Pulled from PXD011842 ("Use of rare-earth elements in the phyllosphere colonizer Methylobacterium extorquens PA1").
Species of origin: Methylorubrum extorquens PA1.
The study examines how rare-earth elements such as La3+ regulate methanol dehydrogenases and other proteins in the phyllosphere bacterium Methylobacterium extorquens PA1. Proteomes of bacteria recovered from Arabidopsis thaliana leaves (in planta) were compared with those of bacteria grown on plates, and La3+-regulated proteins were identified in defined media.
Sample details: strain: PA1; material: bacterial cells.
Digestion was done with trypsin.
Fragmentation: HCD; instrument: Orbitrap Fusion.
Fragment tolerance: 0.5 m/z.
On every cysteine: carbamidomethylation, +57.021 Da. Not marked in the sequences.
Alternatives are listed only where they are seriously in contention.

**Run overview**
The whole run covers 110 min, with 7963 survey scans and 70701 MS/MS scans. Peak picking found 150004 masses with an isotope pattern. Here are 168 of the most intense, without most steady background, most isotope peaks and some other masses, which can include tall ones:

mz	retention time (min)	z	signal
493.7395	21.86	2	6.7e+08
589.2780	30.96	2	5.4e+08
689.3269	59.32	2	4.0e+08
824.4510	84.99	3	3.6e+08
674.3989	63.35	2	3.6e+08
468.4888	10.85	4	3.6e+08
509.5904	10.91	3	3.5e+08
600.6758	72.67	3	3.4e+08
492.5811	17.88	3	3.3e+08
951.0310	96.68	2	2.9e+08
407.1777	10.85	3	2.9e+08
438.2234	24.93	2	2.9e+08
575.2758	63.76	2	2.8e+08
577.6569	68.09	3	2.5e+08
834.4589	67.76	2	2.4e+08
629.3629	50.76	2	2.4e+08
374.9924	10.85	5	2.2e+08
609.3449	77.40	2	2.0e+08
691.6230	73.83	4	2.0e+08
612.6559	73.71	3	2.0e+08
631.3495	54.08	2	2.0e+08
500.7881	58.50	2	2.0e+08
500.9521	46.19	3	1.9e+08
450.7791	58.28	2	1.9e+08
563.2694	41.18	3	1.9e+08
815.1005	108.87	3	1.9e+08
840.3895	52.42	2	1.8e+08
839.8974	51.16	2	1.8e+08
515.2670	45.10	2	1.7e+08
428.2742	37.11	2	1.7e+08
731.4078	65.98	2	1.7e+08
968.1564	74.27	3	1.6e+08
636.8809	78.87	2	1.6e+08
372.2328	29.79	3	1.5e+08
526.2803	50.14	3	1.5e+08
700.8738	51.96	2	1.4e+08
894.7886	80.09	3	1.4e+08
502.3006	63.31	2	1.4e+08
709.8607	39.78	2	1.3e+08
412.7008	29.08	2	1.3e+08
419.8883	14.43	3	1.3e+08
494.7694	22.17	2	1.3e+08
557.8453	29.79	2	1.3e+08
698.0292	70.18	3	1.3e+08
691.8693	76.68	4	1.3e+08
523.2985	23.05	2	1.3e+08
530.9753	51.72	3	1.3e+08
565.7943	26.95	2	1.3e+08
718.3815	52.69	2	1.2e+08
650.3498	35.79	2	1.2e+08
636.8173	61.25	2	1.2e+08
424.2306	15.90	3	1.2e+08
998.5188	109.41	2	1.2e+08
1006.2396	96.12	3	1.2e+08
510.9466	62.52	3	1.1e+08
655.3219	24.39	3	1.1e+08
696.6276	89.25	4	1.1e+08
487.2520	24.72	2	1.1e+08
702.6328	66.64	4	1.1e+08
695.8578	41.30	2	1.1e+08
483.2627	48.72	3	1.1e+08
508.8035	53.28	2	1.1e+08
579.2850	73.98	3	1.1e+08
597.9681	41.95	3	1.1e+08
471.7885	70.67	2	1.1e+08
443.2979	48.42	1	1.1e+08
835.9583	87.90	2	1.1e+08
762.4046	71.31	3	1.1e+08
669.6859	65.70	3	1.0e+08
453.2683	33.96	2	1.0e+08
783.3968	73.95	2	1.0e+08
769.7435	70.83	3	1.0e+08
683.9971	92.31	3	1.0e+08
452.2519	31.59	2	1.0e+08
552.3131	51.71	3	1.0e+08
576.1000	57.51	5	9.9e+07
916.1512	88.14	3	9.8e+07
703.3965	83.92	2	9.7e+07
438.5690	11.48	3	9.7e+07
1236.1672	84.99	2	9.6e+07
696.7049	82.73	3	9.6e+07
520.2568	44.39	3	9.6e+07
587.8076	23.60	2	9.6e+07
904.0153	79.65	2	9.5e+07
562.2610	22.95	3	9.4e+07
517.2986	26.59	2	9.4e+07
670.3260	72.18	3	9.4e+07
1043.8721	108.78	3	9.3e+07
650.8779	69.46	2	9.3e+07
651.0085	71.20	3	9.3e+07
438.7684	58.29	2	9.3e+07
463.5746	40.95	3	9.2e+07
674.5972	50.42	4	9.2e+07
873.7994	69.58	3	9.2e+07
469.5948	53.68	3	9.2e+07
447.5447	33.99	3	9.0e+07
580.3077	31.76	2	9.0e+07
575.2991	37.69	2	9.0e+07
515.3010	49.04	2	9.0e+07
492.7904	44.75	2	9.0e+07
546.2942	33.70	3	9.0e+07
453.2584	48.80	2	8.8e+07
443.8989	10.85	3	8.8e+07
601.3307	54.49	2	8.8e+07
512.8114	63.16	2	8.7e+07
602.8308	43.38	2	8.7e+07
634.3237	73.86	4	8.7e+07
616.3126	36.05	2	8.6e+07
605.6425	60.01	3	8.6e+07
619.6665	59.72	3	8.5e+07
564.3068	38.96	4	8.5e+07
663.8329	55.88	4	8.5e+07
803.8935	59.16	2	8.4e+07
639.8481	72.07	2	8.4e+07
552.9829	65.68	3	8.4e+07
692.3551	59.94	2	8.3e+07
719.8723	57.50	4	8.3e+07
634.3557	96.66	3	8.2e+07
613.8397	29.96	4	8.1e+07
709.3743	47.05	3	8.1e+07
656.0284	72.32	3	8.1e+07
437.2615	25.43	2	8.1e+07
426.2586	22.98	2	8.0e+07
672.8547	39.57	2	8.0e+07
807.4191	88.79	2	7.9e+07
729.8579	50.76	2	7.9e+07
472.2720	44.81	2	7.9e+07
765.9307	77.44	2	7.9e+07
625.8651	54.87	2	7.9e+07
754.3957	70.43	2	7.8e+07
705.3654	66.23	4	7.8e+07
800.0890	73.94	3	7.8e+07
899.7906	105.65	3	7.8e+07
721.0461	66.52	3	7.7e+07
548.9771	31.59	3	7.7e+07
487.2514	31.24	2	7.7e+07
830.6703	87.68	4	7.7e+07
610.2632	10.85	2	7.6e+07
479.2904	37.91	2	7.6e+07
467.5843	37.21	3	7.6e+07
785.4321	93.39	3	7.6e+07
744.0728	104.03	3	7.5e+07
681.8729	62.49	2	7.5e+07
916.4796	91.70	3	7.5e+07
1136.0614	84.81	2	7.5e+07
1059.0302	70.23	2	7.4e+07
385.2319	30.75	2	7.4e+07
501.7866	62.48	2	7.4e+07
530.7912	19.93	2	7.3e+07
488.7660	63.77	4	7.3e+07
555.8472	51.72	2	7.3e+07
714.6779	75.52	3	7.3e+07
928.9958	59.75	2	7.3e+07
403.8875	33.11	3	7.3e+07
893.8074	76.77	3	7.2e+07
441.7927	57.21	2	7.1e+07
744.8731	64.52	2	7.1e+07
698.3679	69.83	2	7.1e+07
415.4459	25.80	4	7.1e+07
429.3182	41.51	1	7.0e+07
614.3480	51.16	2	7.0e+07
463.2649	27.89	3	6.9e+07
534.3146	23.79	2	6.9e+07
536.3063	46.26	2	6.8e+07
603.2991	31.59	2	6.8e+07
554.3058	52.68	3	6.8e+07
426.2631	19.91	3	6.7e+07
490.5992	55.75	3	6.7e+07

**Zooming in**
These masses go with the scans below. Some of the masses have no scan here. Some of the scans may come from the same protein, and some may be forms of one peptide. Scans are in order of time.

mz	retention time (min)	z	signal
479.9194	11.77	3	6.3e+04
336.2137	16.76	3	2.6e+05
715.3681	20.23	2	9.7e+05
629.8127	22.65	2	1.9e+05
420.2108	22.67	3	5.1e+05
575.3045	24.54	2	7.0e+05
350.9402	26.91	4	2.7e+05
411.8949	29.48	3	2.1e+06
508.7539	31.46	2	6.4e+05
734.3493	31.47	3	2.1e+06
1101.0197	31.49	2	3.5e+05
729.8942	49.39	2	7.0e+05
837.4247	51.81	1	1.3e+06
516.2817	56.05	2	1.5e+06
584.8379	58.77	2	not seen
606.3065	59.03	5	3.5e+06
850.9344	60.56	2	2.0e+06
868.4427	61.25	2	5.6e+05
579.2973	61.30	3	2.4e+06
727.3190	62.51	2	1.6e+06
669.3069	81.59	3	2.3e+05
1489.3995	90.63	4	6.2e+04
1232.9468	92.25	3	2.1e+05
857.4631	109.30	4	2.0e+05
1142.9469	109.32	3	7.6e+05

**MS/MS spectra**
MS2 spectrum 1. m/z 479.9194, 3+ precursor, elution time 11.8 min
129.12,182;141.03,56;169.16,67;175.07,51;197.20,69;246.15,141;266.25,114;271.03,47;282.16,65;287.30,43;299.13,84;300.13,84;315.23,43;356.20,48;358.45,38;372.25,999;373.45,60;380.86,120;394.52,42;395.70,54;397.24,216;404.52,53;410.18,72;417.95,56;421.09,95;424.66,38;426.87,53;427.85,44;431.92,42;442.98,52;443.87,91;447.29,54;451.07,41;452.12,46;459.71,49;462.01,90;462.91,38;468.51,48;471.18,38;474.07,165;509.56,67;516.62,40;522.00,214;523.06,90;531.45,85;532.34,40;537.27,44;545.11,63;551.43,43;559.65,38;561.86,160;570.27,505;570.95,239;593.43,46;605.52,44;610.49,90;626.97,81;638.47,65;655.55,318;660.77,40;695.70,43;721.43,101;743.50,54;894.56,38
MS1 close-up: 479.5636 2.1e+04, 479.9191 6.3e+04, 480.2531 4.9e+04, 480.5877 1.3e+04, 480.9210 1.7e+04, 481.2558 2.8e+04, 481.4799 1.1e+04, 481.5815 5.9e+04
Rank 1: KGLPPSDPDREAR
Estimated probability: 99%
Alternative assignments: none close
Fragment annotation:
175.07	y1+
246.15	y2+
266.25	y4++
299.13	b3+
372.25	y6++
380.86	y10+++
474.07	precursor-H2O+++
522.00	y9++
531.45	y4+
570.27	y10++
626.97	y11++
655.55	y12++
743.50	y6+

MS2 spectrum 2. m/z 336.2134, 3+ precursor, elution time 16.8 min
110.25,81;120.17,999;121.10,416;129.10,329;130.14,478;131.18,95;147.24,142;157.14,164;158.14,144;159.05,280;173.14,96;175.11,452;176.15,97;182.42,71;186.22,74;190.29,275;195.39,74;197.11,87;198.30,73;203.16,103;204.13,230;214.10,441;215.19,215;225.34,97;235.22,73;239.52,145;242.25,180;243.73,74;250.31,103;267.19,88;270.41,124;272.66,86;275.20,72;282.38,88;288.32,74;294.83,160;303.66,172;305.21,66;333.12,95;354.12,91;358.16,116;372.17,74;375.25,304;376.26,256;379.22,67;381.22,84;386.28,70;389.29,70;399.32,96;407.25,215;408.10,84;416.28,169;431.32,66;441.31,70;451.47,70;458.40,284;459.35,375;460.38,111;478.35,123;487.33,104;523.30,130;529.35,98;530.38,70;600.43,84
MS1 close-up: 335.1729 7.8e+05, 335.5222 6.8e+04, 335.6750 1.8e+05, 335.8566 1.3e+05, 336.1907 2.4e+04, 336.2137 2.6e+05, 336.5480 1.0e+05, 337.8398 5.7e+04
Rank 1: RLHALQLR
Estimated probability: 90%
Alternative assignments: none close
Fragment annotation:
110.25	immonium H
129.10	a1+
157.14	y1-H2O+
175.11	y1+
204.13	b3++
242.25	a2+
288.32	y2+
379.22	a3+
389.29	b3-H2O+
407.25	b3+
408.10	b3+ isotope
416.28	y3+
478.35	b4+
529.35	y4+
600.43	y5+

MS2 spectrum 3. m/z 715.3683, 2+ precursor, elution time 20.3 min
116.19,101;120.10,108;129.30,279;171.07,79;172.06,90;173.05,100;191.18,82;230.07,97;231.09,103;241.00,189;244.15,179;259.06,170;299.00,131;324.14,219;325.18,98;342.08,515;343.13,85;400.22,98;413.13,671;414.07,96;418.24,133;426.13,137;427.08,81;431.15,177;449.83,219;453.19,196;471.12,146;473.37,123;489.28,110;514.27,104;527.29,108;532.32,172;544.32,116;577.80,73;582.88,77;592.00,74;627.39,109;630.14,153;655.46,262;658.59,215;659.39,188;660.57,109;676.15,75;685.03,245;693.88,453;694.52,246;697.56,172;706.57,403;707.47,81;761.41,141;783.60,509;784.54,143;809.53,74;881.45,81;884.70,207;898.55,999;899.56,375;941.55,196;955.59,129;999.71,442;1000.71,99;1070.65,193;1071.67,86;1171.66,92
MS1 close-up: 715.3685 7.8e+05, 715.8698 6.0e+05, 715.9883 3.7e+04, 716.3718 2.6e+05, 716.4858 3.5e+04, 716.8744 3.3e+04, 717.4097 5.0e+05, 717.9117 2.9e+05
Rank 1: no confident match

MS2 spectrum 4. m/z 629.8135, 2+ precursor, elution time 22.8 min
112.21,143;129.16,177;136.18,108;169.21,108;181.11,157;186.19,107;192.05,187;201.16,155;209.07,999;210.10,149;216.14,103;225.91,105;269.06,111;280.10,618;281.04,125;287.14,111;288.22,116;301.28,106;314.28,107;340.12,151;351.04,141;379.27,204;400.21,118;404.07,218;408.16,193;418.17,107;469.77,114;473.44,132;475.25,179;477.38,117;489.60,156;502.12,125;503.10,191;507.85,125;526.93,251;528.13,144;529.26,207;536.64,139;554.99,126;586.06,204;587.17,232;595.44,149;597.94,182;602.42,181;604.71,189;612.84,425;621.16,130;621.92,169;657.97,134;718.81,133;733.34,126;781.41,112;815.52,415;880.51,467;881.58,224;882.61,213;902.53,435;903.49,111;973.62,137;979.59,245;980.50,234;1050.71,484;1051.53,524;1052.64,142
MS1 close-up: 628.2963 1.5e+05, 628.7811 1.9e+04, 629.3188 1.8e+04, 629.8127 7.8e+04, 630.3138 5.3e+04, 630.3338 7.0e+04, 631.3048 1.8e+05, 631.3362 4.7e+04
Rank 1: AHAVFEEAAGTR
Estimated probability: 99%
Alternative assignments: none close
Fragment annotation:
181.11	a2+
209.07	b2+
280.10	b3+
379.27	b4+
475.25	y5+
621.16	precursor-H2O++
733.34	y7+
880.51	y8+
881.58	y8+ isotope
979.59	y9+
1050.71	y10+

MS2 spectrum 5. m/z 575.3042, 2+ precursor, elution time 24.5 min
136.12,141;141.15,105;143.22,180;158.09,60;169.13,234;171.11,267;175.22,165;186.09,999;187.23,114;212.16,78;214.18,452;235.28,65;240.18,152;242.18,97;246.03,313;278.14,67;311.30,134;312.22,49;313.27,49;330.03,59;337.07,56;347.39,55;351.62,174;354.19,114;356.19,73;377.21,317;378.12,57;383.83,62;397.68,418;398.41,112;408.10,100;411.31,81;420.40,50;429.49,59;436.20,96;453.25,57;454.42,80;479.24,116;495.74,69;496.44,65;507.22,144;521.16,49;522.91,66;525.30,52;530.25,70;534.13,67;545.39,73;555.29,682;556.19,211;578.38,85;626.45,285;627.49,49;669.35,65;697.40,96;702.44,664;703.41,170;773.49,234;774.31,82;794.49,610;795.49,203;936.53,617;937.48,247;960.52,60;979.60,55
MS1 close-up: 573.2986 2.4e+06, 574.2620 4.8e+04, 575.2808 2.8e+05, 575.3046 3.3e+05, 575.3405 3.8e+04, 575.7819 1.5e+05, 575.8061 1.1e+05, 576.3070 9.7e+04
Rank 1: AVANPAAPPDAR
Estimated probability: 99%
Alternative assignments: none close
Fragment annotation:
143.22	a2+
158.09	y1-NH3+
171.11	b2+
175.22	y1+
214.18	a3+
242.18	b3+
246.03	y2+
356.19	b4+
397.68	y8++
436.20	b5-NH3+
453.25	b5+
507.22	b6-NH3+
555.29	y5+
556.19	y5+ isotope
578.38	b7-NH3+
626.45	y6+
627.49	y6+ isotope
697.40	y7+
794.49	y8+
795.49	y8+ isotope
979.60	y10+

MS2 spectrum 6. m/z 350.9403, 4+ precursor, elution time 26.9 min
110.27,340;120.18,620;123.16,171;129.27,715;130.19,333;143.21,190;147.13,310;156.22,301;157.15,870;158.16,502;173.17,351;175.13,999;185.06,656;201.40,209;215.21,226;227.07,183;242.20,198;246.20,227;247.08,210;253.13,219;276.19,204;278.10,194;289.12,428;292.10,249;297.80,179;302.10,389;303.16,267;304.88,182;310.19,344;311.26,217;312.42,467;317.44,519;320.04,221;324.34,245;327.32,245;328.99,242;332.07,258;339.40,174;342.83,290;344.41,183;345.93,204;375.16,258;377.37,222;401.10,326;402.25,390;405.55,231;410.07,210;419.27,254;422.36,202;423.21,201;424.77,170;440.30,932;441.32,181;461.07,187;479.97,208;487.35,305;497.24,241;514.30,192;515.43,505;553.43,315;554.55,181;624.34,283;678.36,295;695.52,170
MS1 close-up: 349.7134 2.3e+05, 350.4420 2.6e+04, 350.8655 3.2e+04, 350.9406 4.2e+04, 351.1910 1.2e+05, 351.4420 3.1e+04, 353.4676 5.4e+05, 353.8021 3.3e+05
Rank 1: VGDHPSLAALQHR
Estimated probability: 95%
Alternative assignments: none close
Fragment annotation:
110.27	immonium H
129.27	a2+
157.15	b2+ or y1-H2O+
175.13	y1+
312.42	y2+
424.77	b9++
440.30	y3+
441.32	y3+ isotope
553.43	y4+
624.34	y5+
695.52	y6+

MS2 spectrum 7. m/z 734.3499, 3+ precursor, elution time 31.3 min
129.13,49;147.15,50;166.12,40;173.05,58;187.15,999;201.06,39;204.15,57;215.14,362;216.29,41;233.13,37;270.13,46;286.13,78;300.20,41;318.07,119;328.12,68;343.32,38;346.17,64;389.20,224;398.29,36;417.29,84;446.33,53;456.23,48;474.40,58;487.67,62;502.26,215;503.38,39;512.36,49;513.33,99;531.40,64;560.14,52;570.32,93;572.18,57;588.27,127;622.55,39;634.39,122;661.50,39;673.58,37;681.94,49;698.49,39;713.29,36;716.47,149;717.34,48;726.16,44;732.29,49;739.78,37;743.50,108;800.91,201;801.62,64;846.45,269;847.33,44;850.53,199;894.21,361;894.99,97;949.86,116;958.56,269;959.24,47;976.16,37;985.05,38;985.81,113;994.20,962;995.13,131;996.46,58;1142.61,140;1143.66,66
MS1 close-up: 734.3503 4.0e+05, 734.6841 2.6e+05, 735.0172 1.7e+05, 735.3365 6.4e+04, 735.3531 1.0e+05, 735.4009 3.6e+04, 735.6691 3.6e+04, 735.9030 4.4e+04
Rank 1: TIAESVDQNTPAKPDTERND
Estimated probability: 99%
Alternative assignments: none close
Fragment annotation:
187.15	a2+
215.14	b2+
286.13	b3+
502.26	b5+
503.38	b5+ isotope
622.55	y11++
634.39	y5+
698.49	b7-H2O+
716.47	b7+
717.34	b7+ isotope
743.50	y13++
800.91	y14++
846.45	y7+
847.33	y7+ isotope
850.53	y15++
894.21	y16++
958.56	b9+
985.05	y18-H2O++
994.20	y18++
1142.61	y10+
1143.66	y10+ isotope

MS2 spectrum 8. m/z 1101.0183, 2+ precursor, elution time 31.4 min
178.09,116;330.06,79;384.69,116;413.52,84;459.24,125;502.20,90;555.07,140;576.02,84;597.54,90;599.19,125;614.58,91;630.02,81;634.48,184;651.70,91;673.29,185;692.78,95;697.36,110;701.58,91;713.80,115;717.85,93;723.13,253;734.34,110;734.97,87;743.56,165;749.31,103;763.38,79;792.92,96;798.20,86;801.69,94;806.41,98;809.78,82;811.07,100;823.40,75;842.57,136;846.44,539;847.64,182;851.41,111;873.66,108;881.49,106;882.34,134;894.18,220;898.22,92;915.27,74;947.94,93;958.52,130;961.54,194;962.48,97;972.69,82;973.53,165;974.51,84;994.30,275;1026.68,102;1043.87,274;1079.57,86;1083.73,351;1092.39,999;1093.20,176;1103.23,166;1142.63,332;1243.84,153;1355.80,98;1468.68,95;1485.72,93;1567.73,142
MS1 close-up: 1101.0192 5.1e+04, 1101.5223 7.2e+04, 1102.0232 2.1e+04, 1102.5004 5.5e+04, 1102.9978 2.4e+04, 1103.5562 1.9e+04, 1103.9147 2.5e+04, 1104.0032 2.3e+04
The same neutral mass as scan 7, in a different charge state and at about the same time. Shared peaks include scan 7's b5+, b9+, y5+, y7+, y10+, y13++, y16++ and y18++.
Rank 1: TIAESVDQNTPAKPDTERND
Estimated probability: 99%
Alternative assignments: none close
Fragment annotation:
502.20	b5+
634.48	y5+
743.56	y13++
749.31	y6+
846.44	y7+
847.64	y7+ isotope
894.18	y16++
958.52	b9+
994.30	y18++
1092.39	precursor-H2O++
1142.63	y10+
1243.84	y11+
1355.80	b13+
1468.68	y13-NH3+
1485.72	y13+
1567.73	b15+

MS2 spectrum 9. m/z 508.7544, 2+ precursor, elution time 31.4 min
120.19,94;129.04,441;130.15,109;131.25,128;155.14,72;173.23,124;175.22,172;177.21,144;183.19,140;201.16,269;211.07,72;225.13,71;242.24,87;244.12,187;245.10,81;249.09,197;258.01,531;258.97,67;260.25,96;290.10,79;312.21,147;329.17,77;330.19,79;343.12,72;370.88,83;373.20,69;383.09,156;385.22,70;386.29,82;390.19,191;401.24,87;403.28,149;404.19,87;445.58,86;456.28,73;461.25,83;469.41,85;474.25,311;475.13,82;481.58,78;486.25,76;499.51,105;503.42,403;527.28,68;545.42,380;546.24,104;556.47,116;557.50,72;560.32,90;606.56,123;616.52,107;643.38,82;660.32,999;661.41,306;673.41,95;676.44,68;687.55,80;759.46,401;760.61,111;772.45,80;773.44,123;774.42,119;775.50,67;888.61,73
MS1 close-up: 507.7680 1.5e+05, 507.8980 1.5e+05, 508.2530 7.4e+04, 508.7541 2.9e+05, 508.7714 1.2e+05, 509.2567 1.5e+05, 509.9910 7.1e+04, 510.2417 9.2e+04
Rank 1: GAEVDAALRD
Estimated probability: 99%
Alternative assignments: none close
Fragment annotation:
129.04	b2+
258.01	b3+
290.10	y2+
329.17	a4+
385.22	y3-H2O+
403.28	y3+
456.28	y4-H2O+
474.25	y4+
475.13	y4+ isotope
527.28	y5-H2O+
545.42	y5+
546.24	y5+ isotope
643.38	y6-NH3+
660.32	y6+
661.41	y6+ isotope
759.46	y7+
760.61	y7+ isotope
888.61	y8+

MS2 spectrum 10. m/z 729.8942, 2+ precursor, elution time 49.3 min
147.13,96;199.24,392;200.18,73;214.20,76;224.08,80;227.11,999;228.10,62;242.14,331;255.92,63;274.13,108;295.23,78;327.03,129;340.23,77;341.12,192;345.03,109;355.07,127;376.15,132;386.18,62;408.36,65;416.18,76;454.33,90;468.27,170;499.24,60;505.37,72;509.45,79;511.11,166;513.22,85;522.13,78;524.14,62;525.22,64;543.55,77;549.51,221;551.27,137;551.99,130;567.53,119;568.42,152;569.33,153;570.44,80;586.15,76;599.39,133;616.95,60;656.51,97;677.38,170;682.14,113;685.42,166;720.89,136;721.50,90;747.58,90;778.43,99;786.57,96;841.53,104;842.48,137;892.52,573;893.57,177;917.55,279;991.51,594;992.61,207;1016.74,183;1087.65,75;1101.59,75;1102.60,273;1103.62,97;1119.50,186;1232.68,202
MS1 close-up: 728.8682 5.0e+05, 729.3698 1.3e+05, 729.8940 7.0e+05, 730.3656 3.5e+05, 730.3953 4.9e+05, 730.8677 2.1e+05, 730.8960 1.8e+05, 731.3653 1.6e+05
Rank 1: LLIQVNTGDETQK
Estimated probability: 99%
Alternative assignments: none close
Fragment annotation:
147.13	y1+
199.24	a2+
227.11	b2+
340.23	b3+
376.15	y3+
468.27	b4+
505.37	y4+
549.51	b5-H2O+
567.53	b5+
616.95	y11++
677.38	y6+
720.89	precursor-H2O++
778.43	y7+
892.52	y8+
893.57	y8+ isotope
991.51	y9+
992.61	y9+ isotope
1101.59	y10-H2O+
1102.60	y10-NH3+
1103.62	y10-NH3+ isotope
1119.50	y10+
1232.68	y11+

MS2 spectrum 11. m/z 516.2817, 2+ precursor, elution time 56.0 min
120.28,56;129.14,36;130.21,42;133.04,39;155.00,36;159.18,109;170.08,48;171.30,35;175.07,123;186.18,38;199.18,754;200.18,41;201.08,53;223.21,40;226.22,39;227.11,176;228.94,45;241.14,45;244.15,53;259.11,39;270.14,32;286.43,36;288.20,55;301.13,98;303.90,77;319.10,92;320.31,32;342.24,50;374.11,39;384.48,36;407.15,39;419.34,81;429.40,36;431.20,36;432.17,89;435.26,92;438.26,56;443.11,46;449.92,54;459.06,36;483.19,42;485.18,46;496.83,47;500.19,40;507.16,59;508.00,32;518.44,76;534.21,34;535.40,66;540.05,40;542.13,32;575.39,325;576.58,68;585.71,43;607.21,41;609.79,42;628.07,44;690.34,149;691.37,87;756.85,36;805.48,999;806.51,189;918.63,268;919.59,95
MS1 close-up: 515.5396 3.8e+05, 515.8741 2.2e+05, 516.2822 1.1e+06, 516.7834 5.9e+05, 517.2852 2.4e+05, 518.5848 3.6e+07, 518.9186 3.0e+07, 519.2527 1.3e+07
Rank 1: ILDDGVMLR
Estimated probability: 99%
Alternative assignments: none close
Fragment annotation:
175.07	y1+
199.18	a2+
227.11	b2+
342.24	b3+
419.34	y3+
518.44	y4+
575.39	y5+
576.58	y5+ isotope
690.34	y6+
691.37	y6+ isotope
805.48	y7+
806.51	y7+ isotope
918.63	y8+
919.59	y8+ isotope

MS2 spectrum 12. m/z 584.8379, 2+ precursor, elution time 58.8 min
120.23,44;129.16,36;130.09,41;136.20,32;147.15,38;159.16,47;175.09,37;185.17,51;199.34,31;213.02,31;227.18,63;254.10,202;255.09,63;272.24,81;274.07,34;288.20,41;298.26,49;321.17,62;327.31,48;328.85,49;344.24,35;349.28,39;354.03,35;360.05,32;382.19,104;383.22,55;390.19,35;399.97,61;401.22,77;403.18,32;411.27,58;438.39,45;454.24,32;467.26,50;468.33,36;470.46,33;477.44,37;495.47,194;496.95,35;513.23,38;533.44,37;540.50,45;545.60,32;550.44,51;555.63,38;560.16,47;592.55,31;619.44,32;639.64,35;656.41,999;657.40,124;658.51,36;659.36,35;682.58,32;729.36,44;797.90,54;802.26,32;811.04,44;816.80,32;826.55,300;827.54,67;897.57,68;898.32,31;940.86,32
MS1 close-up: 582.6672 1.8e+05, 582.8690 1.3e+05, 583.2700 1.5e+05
Rank 1: GTLAGLPGVEVR
Estimated probability: 99%
Alternative assignments: none close
Fragment annotation:
159.16	b2+
175.09	y1+
254.10	b3-H2O+
272.24	b3+
382.19	b5-H2O+
495.47	b6-H2O+
656.41	y6+
657.40	y6+ isotope
826.55	y8+
827.54	y8+ isotope
897.57	y9+

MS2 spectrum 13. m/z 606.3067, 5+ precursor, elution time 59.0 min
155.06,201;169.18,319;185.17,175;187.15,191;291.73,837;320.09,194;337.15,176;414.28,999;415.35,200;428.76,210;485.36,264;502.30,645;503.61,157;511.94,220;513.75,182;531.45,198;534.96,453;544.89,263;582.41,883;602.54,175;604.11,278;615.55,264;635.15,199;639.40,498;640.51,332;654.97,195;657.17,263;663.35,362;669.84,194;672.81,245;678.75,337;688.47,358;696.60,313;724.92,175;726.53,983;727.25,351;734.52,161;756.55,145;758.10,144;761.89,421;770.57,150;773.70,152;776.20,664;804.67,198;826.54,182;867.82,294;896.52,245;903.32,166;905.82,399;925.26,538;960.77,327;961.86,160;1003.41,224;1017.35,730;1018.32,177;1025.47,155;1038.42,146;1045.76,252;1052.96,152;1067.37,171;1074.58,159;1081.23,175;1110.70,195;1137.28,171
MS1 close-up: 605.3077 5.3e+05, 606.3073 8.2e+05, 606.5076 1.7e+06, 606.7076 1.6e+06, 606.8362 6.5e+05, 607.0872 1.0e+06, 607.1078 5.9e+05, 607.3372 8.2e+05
Rank 1: unidentified

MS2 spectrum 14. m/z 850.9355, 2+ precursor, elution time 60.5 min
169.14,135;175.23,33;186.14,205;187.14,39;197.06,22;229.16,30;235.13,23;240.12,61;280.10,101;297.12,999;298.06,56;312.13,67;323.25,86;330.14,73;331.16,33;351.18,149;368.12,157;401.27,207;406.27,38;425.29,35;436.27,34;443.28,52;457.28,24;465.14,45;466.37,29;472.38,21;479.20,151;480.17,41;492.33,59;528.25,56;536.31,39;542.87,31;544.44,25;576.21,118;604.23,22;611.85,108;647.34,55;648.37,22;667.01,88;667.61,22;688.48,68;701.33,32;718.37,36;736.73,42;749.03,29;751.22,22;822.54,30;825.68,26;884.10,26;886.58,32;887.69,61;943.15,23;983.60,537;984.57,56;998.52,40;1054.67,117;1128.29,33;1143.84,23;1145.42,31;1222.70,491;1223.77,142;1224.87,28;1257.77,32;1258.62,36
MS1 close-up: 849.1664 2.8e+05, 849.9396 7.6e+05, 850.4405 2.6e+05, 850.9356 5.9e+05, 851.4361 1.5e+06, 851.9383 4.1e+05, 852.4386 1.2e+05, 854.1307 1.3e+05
Rank 1: [+43.0058]-RAHAVFEEAAGTRSR
Estimated probability: 25%
Alternative assignments: none close
Fragment annotation:
175.23	y1+
401.27	y3-NH3+
479.20	b4+
480.17	b4+ isotope
576.21	y5+
611.85	y11++
647.34	y6+
648.37	y6+ isotope
718.37	y7+
983.60	b8+
984.57	b8+ isotope
1054.67	b9+
1222.70	y11+
1223.77	y11+ isotope

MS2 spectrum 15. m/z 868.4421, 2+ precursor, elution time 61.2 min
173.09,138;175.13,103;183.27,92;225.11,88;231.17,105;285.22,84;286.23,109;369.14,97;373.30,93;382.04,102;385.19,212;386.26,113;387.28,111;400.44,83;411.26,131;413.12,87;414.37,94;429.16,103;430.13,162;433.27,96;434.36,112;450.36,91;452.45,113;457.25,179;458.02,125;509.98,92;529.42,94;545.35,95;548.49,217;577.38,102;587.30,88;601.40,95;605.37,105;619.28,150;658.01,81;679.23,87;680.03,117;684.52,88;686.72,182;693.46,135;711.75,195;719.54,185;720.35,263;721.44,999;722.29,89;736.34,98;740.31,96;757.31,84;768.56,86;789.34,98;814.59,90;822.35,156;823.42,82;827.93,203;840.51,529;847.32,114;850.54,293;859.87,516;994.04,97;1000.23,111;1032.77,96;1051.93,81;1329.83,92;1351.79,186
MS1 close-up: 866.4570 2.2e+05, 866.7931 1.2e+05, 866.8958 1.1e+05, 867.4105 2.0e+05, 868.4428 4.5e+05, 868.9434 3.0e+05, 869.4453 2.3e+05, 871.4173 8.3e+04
Rank 1: RIDYAFAAENPLAER
Estimated probability: 90%
Alternative assignments: none close
Fragment annotation:
175.13	y1+
385.19	b3+
450.36	y8++
548.49	b4+
601.40	b5-H2O+
619.28	b5+
859.87	precursor-H2O++
1351.79	y12+

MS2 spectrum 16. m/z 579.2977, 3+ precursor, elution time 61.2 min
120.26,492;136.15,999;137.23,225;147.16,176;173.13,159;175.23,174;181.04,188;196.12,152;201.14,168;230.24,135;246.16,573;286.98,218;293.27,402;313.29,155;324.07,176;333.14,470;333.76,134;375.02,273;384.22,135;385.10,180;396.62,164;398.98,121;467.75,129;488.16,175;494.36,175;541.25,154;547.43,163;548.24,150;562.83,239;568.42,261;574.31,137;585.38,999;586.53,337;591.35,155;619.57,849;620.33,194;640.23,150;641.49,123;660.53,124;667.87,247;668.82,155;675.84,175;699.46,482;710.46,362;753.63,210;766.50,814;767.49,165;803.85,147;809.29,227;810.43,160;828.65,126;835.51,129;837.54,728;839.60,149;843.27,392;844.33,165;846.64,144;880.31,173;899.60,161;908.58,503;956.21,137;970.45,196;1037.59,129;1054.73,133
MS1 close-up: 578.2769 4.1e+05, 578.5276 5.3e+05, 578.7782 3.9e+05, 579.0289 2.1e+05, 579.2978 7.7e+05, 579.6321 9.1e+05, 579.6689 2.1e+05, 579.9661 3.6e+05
Rank 1: RIDYAFAAENPLAER
Estimated probability: 99%
Alternative assignments: none close
Fragment annotation:
120.26	immonium F
136.15	immonium Y
175.23	y1+
293.27	y5++
568.42	y5-NH3+
585.38	y5+
586.53	y5+ isotope
699.46	y6+
766.50	b6+
767.49	b6+ isotope
828.65	y7+
837.54	b7+
899.60	y8+
908.58	b8+
970.45	y9+
1037.59	b9+

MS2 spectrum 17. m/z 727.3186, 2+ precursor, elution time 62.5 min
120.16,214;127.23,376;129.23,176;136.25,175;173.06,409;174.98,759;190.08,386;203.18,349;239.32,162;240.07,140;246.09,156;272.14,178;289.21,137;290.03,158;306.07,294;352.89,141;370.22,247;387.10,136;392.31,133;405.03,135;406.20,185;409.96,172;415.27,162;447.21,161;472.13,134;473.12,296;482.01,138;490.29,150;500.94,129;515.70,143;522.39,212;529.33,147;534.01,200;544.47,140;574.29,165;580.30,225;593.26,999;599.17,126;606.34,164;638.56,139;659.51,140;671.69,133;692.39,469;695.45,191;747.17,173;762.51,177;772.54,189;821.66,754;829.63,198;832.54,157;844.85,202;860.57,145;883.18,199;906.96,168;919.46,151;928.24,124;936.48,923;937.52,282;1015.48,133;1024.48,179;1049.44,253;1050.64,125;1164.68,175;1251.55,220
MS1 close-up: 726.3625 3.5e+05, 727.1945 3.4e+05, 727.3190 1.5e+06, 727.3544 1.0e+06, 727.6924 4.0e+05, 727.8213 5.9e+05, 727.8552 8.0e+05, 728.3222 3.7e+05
Rank 1: AMSDLDEVASEMR
Estimated probability: 99%
Alternative assignments: none close
Fragment annotation:
174.98	y1+ or a2+
203.18	b2+
272.14	b3-H2O+
289.21	y2-NH3+
290.03	b3+
306.07	y2+
387.10	b4-H2O+
405.03	b4+
490.29	a5+
522.39	y4+
593.26	y5+
692.39	y6+
762.51	b7+
821.66	y7+
919.46	y8-NH3+
936.48	y8+
937.52	y8+ isotope
1049.44	y9+
1164.68	y10+
1251.55	y11+

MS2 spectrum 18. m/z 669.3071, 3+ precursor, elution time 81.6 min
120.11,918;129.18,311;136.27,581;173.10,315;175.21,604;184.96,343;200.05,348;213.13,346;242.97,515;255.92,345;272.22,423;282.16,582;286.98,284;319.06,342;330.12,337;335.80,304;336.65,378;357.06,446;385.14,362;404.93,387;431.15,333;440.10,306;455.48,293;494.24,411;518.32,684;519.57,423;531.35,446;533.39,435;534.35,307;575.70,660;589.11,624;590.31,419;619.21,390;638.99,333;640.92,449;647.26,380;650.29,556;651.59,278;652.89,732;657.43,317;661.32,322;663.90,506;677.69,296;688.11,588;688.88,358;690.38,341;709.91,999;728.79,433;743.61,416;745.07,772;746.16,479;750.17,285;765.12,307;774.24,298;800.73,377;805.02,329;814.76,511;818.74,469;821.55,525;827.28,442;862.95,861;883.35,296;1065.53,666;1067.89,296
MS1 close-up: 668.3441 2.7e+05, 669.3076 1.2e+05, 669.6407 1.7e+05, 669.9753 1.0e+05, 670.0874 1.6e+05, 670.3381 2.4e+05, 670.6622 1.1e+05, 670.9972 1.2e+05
Rank 1: none found

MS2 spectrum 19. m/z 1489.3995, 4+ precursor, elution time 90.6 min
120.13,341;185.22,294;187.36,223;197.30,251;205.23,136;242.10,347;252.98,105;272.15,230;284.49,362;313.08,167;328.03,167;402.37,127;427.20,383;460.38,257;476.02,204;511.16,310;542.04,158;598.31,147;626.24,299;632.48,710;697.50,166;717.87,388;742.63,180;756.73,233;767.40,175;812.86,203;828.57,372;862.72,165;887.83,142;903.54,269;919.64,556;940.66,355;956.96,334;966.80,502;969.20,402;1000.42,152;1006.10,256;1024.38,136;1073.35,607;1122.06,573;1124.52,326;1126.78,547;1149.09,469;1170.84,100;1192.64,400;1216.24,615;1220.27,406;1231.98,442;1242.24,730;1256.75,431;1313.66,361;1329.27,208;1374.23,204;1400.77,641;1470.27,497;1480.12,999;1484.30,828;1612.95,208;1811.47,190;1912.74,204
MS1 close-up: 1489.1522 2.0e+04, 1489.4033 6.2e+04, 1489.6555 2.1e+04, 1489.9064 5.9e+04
Rank 1: unidentified

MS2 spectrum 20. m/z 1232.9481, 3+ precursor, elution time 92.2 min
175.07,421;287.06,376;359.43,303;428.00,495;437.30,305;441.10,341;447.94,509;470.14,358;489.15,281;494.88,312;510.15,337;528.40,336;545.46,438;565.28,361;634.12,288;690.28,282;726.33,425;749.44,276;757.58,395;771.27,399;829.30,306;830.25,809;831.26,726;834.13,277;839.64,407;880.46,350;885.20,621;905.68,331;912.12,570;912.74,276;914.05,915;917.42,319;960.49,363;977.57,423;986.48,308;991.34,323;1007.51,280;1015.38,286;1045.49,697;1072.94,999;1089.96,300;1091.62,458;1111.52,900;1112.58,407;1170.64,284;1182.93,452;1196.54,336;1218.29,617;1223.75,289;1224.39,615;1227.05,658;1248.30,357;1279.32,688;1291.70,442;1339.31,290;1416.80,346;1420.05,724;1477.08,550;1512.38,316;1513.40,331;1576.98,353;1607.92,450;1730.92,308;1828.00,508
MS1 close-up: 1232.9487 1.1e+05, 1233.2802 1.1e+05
Rank 1: unidentified

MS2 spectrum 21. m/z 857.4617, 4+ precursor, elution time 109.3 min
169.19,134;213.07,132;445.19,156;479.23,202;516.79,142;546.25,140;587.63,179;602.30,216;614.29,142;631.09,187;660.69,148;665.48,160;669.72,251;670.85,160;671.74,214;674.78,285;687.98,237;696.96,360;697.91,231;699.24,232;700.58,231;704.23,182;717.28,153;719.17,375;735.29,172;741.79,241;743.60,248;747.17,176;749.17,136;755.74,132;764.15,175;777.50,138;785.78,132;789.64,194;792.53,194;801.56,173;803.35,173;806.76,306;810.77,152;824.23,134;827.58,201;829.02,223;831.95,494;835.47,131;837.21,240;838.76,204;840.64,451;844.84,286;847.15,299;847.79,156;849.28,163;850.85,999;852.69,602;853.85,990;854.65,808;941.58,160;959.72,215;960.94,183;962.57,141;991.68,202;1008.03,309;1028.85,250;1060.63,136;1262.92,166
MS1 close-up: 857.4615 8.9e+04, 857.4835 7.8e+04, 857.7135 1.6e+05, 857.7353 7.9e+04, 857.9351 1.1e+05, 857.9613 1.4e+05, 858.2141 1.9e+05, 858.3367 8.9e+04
Rank 1: IVESLGATEGAPAAGSAEIIVDITTTGTTLAANALK
Estimated probability: 90%
Alternative assignments: none close
Fragment annotation:
587.63	y6+
700.58	y7+
743.60	a8+
801.56	y8+
806.76	b18++
941.58	y10-H2O+
959.72	y10+
1060.63	y11+
1262.92	y13+

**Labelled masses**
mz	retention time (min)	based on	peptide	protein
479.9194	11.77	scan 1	KGLPPSDPDREAR	chorismate mutase (A0A1S1P272)
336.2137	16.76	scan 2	RLHALQLR	Protein-tyrosine-phosphatase (A0A2N9AS16)
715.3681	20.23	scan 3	unknown	-
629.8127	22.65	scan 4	AHAVFEEAAGTR	Universal stress protein (A0AAX3WF04)
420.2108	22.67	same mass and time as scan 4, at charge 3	AHAVFEEAAGTR	Universal stress protein (A0AAX3WF04)
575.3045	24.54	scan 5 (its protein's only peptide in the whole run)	AVANPAAPPDAR	5-hydroxyisourate hydrolase (A0A2N9AU19) (rests on one peptide)
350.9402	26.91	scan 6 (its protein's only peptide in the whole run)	VGDHPSLAALQHR	Glycosyltransferase family 4 protein (A0AAX3WLW5) (rests on one peptide)
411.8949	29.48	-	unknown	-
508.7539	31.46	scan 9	GAEVDAALRD	Protein-tyrosine-phosphatase (A0A2N9AS16)
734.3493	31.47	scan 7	TIAESVDQNTPAKPDTERND	chorismate mutase (A0A1S1P272)
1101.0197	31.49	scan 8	TIAESVDQNTPAKPDTERND	chorismate mutase (A0A1S1P272)
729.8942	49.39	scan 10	LLIQVNTGDETQK	Pyridoxal phosphate homeostasis protein (A0AAX3WN76)
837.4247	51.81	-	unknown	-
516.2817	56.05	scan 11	ILDDGVMLR	hisG
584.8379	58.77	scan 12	GTLAGLPGVEVR	hisG
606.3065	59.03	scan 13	unknown	-
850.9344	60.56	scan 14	[+43.0058]-RAHAVFEEAAGTRSR (only a guess)	Universal stress protein (A0AAX3WF04), if the peptide is right
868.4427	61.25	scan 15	RIDYAFAAENPLAER	hisG
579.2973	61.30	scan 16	RIDYAFAAENPLAER	hisG
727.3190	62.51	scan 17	AMSDLDEVASEMR	hisG
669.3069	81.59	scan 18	unknown	-
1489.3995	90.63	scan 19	unknown	-
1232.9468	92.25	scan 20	unknown	-
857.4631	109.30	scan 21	IVESLGATEGAPAAGSAEIIVDITTTGTTLAANALK	hisG
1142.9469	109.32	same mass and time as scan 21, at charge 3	IVESLGATEGAPAAGSAEIIVDITTTGTTLAANALK	hisG

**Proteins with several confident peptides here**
- Scans 1, 7 and 8: 2 peptides of chorismate mutase (BK022_20690, A0A1S1P272, Methylorubrum extorquens). These scans cover residues 48-60 and 96-115 of its 115 residues.
- Scans 2 and 9: 2 peptides of Protein-tyrosine-phosphatase (KEC54_14335, A0A2N9AS16, Methylorubrum extorquens). These scans cover residues 160-167 and 182-191 of its 191 residues.
- Scans 11, 12, 15, 16, 17 and 21: 5 peptides of ATP phosphoribosyltransferase (hisG, A0A1P8QWN9, Methylorubrum extorquens). These scans cover residues 42-53, 116-128, 159-203 and 306-320 of its 325 residues.